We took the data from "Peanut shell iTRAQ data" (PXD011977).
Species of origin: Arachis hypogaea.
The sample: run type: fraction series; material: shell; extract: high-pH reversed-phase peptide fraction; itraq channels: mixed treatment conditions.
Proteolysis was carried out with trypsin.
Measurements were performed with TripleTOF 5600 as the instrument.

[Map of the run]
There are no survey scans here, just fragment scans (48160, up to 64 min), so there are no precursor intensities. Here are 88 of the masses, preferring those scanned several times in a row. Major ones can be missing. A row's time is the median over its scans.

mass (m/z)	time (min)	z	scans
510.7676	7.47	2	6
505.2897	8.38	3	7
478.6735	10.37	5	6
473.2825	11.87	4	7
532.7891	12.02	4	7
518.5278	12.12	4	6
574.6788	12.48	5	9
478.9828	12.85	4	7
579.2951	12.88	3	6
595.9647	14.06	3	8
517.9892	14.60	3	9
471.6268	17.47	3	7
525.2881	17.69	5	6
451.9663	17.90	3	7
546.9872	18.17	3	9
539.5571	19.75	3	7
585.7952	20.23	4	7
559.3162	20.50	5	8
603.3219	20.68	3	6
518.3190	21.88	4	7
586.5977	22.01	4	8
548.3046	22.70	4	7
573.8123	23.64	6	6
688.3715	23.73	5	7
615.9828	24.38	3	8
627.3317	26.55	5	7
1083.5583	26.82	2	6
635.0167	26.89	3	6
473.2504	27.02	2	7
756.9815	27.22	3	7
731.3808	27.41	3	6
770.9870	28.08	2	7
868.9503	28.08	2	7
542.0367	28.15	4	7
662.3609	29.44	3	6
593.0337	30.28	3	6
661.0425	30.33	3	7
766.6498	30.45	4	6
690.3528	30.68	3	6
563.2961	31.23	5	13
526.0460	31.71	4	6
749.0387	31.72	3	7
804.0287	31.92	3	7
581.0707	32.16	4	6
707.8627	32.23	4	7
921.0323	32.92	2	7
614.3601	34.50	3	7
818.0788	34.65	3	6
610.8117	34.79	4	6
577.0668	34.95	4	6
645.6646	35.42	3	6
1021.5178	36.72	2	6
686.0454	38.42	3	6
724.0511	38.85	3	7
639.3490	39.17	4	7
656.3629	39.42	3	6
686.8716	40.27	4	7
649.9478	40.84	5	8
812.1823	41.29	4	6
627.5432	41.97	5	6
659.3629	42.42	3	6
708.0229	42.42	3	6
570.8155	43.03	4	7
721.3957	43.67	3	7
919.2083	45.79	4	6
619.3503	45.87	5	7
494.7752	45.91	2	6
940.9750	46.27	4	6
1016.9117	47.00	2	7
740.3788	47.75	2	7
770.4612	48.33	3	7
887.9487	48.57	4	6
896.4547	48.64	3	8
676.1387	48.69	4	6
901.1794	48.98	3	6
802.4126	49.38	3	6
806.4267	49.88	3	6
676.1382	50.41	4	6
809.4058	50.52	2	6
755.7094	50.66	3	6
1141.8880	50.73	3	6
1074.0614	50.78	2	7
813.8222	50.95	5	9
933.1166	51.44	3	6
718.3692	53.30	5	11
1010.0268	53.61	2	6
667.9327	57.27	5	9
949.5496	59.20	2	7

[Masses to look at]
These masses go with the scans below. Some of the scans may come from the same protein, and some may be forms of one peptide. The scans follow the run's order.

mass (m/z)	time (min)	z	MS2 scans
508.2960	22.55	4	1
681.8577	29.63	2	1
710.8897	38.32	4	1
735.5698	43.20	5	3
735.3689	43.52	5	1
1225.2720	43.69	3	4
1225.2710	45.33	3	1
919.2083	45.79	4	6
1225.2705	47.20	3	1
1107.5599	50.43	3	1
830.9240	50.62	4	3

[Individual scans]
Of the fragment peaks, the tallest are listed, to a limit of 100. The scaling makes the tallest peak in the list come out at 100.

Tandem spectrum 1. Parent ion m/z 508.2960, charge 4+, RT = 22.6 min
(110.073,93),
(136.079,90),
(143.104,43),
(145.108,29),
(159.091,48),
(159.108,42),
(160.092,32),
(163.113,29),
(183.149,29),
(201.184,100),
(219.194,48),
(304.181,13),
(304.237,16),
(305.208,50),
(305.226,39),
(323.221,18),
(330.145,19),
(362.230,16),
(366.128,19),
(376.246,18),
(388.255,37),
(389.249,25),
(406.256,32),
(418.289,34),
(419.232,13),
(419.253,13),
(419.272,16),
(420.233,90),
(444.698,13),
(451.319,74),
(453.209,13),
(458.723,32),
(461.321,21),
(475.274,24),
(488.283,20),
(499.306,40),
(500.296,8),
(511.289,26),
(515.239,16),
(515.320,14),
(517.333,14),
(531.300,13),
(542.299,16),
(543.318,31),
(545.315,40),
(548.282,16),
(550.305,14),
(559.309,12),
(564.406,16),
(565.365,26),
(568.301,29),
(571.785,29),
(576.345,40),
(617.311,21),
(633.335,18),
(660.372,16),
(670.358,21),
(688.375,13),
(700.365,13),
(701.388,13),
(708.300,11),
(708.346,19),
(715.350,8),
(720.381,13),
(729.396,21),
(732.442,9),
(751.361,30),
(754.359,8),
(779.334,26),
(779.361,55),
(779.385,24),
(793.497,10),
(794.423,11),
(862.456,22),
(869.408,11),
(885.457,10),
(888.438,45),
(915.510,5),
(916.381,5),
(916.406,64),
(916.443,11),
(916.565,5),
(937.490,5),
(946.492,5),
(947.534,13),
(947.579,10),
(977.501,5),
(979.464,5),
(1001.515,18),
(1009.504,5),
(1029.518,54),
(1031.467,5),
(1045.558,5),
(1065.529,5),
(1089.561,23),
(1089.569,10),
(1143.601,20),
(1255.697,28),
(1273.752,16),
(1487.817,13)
Matched peaks:
mz,ion
110.073,imm H
388.255,y(4)++
420.233,b(1)
451.319,y(1)
458.723,b(5)++
565.365,y(2)
708.346,b(3)
779.361,b(4)
888.438,a(5)
916.443,b(5)
1001.515,a(6)
1029.518,b(6)
1255.697,b(8)
Putative peptide: [iTRAQ8plex]-DQC[Carbamidomethyl]AHLLIPLNK[iTRAQ8plex]
Confidence: 0.98

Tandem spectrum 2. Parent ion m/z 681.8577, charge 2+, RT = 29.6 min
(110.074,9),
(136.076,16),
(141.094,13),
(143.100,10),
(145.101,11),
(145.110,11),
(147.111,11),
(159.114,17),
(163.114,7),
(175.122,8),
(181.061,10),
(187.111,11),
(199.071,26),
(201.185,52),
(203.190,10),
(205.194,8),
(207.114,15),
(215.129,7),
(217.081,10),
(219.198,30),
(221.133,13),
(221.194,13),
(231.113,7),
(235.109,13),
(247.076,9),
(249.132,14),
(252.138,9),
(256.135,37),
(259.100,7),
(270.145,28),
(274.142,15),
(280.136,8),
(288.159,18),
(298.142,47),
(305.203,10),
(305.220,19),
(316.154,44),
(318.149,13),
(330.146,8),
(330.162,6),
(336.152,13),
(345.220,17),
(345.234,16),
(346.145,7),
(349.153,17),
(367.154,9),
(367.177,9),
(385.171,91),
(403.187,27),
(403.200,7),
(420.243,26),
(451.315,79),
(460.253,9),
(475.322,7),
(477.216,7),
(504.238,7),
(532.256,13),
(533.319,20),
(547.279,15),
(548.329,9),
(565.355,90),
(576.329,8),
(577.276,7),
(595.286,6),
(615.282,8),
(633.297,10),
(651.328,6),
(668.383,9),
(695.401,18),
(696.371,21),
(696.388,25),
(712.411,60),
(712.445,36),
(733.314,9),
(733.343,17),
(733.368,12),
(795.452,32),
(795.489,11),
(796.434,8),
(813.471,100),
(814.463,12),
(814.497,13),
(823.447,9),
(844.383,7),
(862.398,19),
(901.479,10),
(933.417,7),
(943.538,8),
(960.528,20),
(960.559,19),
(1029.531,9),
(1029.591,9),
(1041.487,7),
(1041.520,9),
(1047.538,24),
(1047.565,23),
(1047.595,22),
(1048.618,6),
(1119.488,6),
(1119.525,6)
Matched peaks:
mz,ion
199.071,b(2)-H2O
217.081,b(2)
288.159,a(3)
298.142,b(3)-H2O
316.154,b(3)
336.152,internal SFT
385.171,b(4)-H2O
403.187,b(4)
451.315,y(1)
548.329,y(2)-NH3
565.355,y(2)
633.297,b(6)-H2O
695.401,y(3)-NH3
795.452,y(4)-H2O
796.434,y(4)-NH3
813.471,y(4)
960.559,y(5)
1047.565,y(6)
Putative peptide: [Acetyl]-SSVSFTFNK[iTRAQ8plex]
Confidence: 0.99

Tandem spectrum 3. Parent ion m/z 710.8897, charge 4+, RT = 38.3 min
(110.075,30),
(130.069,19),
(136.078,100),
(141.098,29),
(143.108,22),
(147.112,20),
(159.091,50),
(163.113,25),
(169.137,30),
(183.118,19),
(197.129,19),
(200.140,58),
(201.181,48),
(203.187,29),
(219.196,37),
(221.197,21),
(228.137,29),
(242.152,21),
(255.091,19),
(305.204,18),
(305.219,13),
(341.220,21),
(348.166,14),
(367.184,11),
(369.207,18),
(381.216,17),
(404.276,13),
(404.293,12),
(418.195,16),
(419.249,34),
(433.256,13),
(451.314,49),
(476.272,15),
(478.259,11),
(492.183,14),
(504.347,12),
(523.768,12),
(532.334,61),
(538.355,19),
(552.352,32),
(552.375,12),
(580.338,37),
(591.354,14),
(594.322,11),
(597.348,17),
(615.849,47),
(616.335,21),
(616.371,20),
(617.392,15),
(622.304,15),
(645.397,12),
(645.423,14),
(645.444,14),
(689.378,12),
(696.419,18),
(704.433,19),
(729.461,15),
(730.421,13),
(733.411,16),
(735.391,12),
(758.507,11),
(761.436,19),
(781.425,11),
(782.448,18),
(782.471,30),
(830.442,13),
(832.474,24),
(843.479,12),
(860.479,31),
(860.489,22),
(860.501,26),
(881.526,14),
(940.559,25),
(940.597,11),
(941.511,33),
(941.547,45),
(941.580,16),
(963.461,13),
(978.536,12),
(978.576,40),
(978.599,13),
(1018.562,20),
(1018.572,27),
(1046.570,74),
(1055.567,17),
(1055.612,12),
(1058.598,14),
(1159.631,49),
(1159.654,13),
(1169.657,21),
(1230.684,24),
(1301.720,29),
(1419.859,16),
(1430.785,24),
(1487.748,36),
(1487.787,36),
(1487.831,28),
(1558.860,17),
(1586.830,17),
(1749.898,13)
Matched peaks:
mz,ion
136.078,imm Y
159.091,imm W
381.216,b(4)++
451.314,y(1)
504.347,a(2)
552.375,y(2)
580.338,b(7)++
615.849,b(8)++
735.391,b(11)-H2O++
761.436,y(11)-H2O++
782.448,y(4)
832.474,y(13)-H2O++
843.479,b(5)-NH3
860.489,b(5)
881.526,y(5)
978.576,y(6)
1018.572,a(6)
1046.570,b(6)
1159.654,b(7)
1230.684,b(8)
1301.720,b(9)
1430.785,b(10)
1487.787,b(11)
1558.860,a(12)
1586.830,b(12)
1749.898,b(13)
Putative peptide: [iTRAQ8plex]-RADNVWLAAEGVYLPVTETK[iTRAQ8plex]
Confidence: 0.99

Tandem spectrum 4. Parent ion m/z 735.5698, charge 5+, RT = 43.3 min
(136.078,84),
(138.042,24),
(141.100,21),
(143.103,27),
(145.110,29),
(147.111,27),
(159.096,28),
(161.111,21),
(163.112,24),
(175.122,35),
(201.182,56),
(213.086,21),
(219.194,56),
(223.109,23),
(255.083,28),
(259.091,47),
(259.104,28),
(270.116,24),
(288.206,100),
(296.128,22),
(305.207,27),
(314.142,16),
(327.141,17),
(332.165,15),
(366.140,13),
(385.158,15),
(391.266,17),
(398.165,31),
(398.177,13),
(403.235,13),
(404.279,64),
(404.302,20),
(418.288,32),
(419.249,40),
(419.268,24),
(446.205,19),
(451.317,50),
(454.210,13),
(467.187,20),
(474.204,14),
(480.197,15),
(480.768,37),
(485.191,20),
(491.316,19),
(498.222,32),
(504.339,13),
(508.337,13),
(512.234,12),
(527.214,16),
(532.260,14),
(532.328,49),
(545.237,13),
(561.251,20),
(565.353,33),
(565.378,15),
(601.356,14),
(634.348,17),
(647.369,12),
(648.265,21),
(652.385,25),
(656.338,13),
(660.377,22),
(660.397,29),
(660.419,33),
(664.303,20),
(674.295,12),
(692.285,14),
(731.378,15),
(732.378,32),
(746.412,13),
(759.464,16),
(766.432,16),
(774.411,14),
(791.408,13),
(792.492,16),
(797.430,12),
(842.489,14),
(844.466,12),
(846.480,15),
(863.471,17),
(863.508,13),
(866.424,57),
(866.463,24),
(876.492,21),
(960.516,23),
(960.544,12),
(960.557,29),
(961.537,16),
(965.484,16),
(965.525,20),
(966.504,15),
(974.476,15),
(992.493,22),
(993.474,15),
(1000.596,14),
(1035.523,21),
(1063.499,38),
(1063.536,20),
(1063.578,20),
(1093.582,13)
Matched peaks:
mz,ion
404.279,b(1)
451.317,y(1)
480.768,y(7)++
491.316,b(2)
508.337,y(2)
565.353,y(3)
601.356,b(3)-H2O
652.385,y(4)
746.412,y(12)++
766.432,y(5)
791.408,b(5)
863.471,y(6)
960.516,y(16)++
960.544,y(7)
974.476,b(7)-H2O
992.493,b(7)
1063.536,b(8)
Putative peptide: [iTRAQ8plex]-VSQN[Deamidated]GSNAPGDGFAFFIAPTDTTIPPNSGGK[iTRAQ8plex]
Confidence: 0.80
Next best: [iTRAQ8plex]-VSQNGSN[Deamidated]APGDGFAFFIAPTDTTIPPNSGGK[iTRAQ8plex] (0.05)
The fragments leave the site open.

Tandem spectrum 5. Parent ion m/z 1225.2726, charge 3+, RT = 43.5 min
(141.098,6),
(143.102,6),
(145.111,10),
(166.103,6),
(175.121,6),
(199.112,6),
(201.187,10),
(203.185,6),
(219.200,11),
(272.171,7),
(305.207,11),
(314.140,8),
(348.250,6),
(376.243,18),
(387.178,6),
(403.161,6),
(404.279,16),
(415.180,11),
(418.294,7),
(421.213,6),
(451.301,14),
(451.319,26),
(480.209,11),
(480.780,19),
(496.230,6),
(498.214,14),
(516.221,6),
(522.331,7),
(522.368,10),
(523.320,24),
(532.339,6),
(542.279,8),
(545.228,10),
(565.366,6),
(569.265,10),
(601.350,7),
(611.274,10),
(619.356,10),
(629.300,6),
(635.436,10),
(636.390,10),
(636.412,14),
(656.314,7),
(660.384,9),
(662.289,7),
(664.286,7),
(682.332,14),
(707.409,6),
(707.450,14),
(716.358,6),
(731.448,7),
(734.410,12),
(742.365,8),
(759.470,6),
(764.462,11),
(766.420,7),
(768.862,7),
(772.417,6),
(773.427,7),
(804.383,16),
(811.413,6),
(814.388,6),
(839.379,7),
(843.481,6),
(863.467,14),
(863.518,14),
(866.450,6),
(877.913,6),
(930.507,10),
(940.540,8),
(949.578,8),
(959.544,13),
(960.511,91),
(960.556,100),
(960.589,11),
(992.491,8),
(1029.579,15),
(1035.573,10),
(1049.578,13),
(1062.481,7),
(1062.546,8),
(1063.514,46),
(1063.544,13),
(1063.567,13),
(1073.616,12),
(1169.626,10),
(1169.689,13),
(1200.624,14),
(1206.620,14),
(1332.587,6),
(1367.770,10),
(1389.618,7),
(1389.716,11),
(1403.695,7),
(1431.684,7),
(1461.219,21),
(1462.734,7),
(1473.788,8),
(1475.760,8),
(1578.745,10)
Matched peaks:
mz,ion
404.279,b(1)
451.319,y(1)
480.780,y(7)++
565.366,y(3)
601.350,b(3)-H2O
734.410,b(4)
773.427,b(5)-H2O
960.511,y(16)++
960.556,y(7)
992.491,b(7)
1063.544,b(8)
1073.616,y(8)
1389.716,y(25)-H2O++
1473.788,y(12)-H2O
Putative peptide: [iTRAQ8plex]-VSQN[Deamidated]GSNAPGDGFAFFIAPTDTTIPPNSGGK[iTRAQ8plex]
Confidence: 0.80

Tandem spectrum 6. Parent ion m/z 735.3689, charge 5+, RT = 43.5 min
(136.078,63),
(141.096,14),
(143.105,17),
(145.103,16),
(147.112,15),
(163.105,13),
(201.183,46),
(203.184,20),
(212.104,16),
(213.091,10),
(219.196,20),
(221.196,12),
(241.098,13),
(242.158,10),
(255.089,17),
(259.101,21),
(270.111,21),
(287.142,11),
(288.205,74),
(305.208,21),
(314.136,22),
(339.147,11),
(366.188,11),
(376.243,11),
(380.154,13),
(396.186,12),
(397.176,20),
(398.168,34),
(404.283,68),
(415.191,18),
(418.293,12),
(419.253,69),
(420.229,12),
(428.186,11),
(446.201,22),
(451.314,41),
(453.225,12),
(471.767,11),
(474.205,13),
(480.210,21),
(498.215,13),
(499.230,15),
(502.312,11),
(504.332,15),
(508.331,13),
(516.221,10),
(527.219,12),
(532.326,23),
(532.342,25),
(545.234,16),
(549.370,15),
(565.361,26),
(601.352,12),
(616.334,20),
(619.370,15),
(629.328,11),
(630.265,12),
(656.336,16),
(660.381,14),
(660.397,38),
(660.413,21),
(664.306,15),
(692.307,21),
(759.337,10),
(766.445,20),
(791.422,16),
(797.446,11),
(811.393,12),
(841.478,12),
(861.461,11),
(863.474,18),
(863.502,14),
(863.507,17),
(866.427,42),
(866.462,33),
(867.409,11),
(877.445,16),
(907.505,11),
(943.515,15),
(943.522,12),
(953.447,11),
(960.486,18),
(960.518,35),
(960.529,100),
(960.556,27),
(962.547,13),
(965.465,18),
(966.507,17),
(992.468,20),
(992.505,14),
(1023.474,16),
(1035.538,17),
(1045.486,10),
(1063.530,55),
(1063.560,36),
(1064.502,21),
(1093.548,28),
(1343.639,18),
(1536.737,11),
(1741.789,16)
Matched peaks:
mz,ion
404.283,b(1)
451.314,y(1)
471.767,y(7)-H2O++
508.331,y(2)
565.361,y(3)
601.352,b(3)-H2O
619.370,b(3)
766.445,y(5)
863.502,y(6)
943.515,y(7)-NH3
960.518,y(16)++
960.529,y(7)
Putative peptide: [iTRAQ8plex]-VSQNGSNAPGDGFAFFIAPTDTTIPPNSGGK[iTRAQ8plex]
Confidence: 0.90

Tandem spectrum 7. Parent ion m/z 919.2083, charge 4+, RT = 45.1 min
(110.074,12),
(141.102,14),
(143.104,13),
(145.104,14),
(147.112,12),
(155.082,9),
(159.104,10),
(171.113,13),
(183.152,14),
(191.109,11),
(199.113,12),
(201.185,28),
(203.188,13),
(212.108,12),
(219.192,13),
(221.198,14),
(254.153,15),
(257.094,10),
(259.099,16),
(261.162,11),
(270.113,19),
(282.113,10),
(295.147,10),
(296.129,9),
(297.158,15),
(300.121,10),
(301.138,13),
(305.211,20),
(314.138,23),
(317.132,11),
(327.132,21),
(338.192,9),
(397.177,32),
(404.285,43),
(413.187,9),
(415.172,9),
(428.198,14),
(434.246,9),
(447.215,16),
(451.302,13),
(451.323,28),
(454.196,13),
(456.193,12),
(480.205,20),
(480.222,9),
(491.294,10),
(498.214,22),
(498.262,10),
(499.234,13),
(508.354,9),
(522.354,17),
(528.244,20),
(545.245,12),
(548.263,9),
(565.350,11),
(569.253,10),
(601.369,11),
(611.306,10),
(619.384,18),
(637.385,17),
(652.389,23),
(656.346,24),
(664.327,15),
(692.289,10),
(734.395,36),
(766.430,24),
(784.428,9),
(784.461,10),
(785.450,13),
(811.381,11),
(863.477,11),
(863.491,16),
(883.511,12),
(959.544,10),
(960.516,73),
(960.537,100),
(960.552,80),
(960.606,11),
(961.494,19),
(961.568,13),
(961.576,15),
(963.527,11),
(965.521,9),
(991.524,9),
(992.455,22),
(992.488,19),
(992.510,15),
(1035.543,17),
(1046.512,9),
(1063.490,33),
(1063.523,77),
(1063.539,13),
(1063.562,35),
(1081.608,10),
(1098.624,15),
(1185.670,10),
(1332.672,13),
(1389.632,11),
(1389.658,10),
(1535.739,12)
Against scan 6, the neutral mass is about 1.00 Da heavier. Recurring here: that scan's b(1), b(3), y(1), y(3), y(5), y(6), y(7) and y(16)++.
Matched peaks:
mz,ion
305.211,cleaved tag
404.285,b(1)
451.323,y(1)
565.350,y(3)
601.369,b(3)-H2O
619.384,b(3)
652.389,y(4)
734.395,b(4)
766.430,y(5)
863.491,y(6)
960.516,y(16)++
960.537,y(7)
992.488,b(7)
1046.512,b(8)-NH3
1063.539,b(8)
1332.672,y(24)-H2O++
1389.658,b(12)
Putative peptide: [iTRAQ8plex]-VSQN[Deamidated]GSNAPGDGFAFFIAPTDTTIPPNSGGK[iTRAQ8plex]
Confidence: 0.85

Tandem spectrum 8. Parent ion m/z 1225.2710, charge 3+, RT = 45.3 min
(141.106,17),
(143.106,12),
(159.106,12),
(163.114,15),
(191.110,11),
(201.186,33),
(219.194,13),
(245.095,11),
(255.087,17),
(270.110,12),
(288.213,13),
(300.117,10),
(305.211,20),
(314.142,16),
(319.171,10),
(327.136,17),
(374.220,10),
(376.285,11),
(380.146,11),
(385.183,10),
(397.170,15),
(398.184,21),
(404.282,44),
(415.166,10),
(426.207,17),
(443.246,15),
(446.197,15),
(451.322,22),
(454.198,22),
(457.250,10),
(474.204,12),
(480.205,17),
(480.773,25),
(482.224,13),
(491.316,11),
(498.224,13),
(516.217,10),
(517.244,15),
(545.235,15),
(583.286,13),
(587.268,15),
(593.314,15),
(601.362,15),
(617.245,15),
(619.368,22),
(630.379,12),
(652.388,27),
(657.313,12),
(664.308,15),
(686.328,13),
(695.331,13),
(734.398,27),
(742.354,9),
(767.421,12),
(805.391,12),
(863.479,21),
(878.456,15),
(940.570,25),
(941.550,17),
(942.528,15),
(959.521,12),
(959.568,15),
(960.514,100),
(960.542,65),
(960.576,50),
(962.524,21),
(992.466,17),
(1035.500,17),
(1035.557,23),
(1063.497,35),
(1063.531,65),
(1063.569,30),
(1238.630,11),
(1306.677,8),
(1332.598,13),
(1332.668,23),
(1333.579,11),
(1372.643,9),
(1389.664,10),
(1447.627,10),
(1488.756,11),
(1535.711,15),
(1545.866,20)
Same neutral mass as scan 7, at another charge and at about the same time. Shared peaks include that scan's b(4), b(8), b(12), y(1), y(4), y(6), y(7) and y(16)++.
Matched peaks:
mz,ion
270.110,internal PGD
305.211,cleaved tag
376.285,a(1)
404.282,b(1)
451.322,y(1)
480.773,y(7)++
491.316,b(2)
545.235,internal PGDGFA
601.362,b(3)-H2O
619.368,b(3)
652.388,y(4)
734.398,b(4)
863.479,y(6)
878.456,b(6)
942.528,y(7)-H2O
960.514,y(16)++
960.542,y(7)
1063.531,b(8)
1332.668,y(24)-H2O++
1372.643,b(12)-NH3
1389.664,b(12)
Putative peptide: [iTRAQ8plex]-VSQN[Deamidated]GSNAPGDGFAFFIAPTDTTIPPNSGGK[iTRAQ8plex]
Confidence: 0.90

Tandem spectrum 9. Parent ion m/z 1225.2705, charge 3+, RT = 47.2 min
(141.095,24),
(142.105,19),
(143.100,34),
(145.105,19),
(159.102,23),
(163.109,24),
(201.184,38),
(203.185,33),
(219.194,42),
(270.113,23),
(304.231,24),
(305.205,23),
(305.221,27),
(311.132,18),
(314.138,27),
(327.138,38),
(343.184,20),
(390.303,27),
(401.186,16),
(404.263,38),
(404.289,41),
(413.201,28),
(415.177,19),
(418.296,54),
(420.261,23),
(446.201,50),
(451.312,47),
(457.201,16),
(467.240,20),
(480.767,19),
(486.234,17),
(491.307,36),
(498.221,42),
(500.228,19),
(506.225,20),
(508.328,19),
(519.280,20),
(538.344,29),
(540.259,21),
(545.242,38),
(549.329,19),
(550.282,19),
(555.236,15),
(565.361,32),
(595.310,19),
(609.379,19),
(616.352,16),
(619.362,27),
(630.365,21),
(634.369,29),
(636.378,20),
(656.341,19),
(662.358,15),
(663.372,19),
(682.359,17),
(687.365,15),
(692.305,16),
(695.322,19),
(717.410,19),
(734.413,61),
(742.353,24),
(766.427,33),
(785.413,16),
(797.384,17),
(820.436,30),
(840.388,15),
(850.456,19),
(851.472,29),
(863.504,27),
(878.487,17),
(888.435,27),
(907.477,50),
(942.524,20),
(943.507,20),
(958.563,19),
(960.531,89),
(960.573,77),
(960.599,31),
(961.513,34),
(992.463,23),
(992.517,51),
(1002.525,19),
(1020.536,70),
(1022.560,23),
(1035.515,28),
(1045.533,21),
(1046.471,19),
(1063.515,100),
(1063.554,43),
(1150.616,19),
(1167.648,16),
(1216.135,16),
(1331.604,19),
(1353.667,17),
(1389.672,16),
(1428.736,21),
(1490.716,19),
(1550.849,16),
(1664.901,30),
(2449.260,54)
The same precursor as scan 8, but 2 min later. Shared peaks include scan 8's b(2), b(3), b(8), y(1), y(7) and y(7)++.
Matched peaks:
mz,ion
415.177,internal PTDT
451.312,y(1)
480.767,y(7)++
491.307,b(2)
508.328,y(2)
565.361,y(3)
619.362,b(3)
634.369,y(4)-H2O
687.365,y(11)-NH3++
766.427,y(5)
942.524,y(7)-H2O
943.507,y(7)-NH3
960.531,y(7)
1063.515,b(8)
1389.672,y(25)-H2O++
Putative peptide: [iTRAQ8plex]-VSQN[Deamidated]GSNAPGDGFAFFIAPTDTTIPPNSGGK[iTRAQ8plex]
Confidence: 0.65
Next best: [iTRAQ8plex]-VSQNGSN[Deamidated]APGDGFAFFIAPTDTTIPPNSGGK[iTRAQ8plex] (0.20)
The fragments leave the site open.

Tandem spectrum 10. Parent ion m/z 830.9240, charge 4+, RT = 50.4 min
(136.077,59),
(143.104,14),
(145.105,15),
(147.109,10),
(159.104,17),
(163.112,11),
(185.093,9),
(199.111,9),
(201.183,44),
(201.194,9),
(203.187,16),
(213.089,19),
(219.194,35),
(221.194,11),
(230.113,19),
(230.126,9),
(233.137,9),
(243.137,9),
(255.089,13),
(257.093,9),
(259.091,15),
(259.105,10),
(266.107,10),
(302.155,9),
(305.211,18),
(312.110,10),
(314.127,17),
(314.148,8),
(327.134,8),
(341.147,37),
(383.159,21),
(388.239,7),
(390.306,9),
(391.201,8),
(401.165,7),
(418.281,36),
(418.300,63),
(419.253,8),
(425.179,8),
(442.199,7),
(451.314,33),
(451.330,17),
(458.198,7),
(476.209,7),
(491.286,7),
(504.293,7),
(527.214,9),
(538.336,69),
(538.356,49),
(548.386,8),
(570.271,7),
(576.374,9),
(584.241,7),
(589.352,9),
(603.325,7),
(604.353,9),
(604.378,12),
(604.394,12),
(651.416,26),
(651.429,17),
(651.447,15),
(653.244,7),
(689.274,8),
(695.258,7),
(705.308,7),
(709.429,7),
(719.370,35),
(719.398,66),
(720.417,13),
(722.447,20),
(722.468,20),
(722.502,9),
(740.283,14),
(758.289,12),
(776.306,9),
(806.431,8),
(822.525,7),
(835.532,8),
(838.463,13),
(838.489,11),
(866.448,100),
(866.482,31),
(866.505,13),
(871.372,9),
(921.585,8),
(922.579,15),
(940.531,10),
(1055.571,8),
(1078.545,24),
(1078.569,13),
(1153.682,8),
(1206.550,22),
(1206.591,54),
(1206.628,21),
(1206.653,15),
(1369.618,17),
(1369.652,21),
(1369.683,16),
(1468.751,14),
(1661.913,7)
Matched peaks:
mz,ion
136.077,imm Y
305.211,cleaved tag
341.147,internal PDQ
390.306,a(1)
418.281,y(5)++
418.300,b(1)
451.314,y(1)
538.356,y(2)
576.374,a(2)
604.378,b(2)
651.429,y(3)
719.398,b(3)
722.468,y(4)
866.482,b(4)
922.579,y(6)
1078.545,b(6)
1153.682,y(9)
1206.591,b(7)
1369.683,b(8)
1468.751,b(9)
Putative peptide: [iTRAQ8plex]-LWDFPDQYVIEPTDGSSGSSLAISK[iTRAQ8plex]
Confidence: 0.99

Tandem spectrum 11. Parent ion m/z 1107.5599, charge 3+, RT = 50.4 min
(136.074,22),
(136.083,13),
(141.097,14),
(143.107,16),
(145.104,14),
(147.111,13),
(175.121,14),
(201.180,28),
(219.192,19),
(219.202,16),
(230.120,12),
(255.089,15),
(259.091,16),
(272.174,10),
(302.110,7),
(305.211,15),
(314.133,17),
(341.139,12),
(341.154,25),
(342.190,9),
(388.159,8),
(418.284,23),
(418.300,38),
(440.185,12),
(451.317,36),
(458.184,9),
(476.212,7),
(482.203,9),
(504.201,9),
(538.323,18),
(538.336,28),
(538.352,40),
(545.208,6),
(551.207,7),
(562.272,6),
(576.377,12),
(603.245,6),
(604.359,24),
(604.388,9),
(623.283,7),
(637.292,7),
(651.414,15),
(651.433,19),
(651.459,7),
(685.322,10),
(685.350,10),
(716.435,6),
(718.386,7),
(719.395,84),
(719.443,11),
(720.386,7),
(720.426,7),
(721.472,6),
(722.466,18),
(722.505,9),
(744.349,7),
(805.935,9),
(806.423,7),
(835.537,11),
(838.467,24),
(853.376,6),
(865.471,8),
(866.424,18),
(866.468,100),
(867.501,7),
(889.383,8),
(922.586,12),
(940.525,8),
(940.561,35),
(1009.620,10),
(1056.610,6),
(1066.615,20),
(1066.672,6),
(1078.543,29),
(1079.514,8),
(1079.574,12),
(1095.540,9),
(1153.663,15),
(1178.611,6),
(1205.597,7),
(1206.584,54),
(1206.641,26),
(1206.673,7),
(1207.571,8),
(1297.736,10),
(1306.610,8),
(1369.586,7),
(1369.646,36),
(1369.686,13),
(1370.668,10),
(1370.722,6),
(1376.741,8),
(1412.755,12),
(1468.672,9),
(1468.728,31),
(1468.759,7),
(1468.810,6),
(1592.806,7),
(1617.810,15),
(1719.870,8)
Same neutral mass as scan 10, in a different charge state and at about the same time. Recurring here: that scan's b(9), y(1), y(2), y(3), y(4), y(5)++, y(6) and y(9).
Matched peaks:
mz,ion
136.074,imm Y
305.211,cleaved tag
314.133,internal PTD
418.284,y(5)++
418.300,b(1)
451.317,y(1)
458.184,internal PTDGS
538.352,y(2)
576.377,a(2)
651.433,y(3)
719.395,b(3)
722.466,y(4)
805.935,y(14)++
866.468,b(4)
922.586,y(6)
1009.620,y(7)
1078.543,b(6)
1153.663,y(9)
1297.736,y(11)
1369.686,b(8)
1412.755,y(12)
1468.728,b(9)
Putative peptide: [iTRAQ8plex]-LWDFPDQYVIEPTDGSSGSSLAISK[iTRAQ8plex]
Confidence: 0.99

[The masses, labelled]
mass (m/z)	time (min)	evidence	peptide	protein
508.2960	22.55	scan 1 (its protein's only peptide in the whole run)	[iTRAQ8plex]-DQC[Carbamidomethyl]AHLLIPLNK[iTRAQ8plex]	NADH dehydrogenase [ubiquinone] 1 beta subcomplex subunit 7 (A0A445C5Y8) (rests on one peptide)
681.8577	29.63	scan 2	[Acetyl]-SSVSFTFNK[iTRAQ8plex]	Legume lectin domain-containing protein (A0A445CGD5)
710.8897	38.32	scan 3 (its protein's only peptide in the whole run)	[iTRAQ8plex]-RADNVWLAAEGVYLPVTETK[iTRAQ8plex]	MIR domain-containing protein (A0A445B4X8) (rests on one peptide)
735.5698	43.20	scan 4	[iTRAQ8plex]-VSQN[Deamidated]GSNAPGDGFAFFIAPTDTTIPPNSGGK[iTRAQ8plex] (site uncertain)	Legume lectin domain-containing protein (A0A445CGD5)
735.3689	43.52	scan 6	[iTRAQ8plex]-VSQNGSNAPGDGFAFFIAPTDTTIPPNSGGK[iTRAQ8plex]	Legume lectin domain-containing protein (A0A445CGD5)
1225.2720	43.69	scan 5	[iTRAQ8plex]-VSQN[Deamidated]GSNAPGDGFAFFIAPTDTTIPPNSGGK[iTRAQ8plex] (uncertain)	Legume lectin domain-containing protein (A0A445CGD5), if the peptide is right
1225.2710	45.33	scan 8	[iTRAQ8plex]-VSQN[Deamidated]GSNAPGDGFAFFIAPTDTTIPPNSGGK[iTRAQ8plex]	Legume lectin domain-containing protein (A0A445CGD5)
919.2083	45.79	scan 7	[iTRAQ8plex]-VSQN[Deamidated]GSNAPGDGFAFFIAPTDTTIPPNSGGK[iTRAQ8plex]	Legume lectin domain-containing protein (A0A445CGD5)
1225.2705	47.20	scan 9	[iTRAQ8plex]-VSQN[Deamidated]GSNAPGDGFAFFIAPTDTTIPPNSGGK[iTRAQ8plex] (site uncertain)	Legume lectin domain-containing protein (A0A445CGD5)
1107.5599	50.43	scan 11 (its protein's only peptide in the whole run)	[iTRAQ8plex]-LWDFPDQYVIEPTDGSSGSSLAISK[iTRAQ8plex]	SAC domain-containing protein (A0A444WUZ4) (rests on one peptide)
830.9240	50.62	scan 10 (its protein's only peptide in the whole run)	[iTRAQ8plex]-LWDFPDQYVIEPTDGSSGSSLAISK[iTRAQ8plex]	SAC domain-containing protein (A0A444WUZ4) (rests on one peptide)

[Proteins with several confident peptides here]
- Scans 2, 4, 6, 7, 8 and 9: 2 peptides of Legume lectin domain-containing protein (Ahy_A07g036498, A0A445CGD5). These scans cover residues 2-10 and 77-107 of its 278 residues. Scan 5 may belong here too.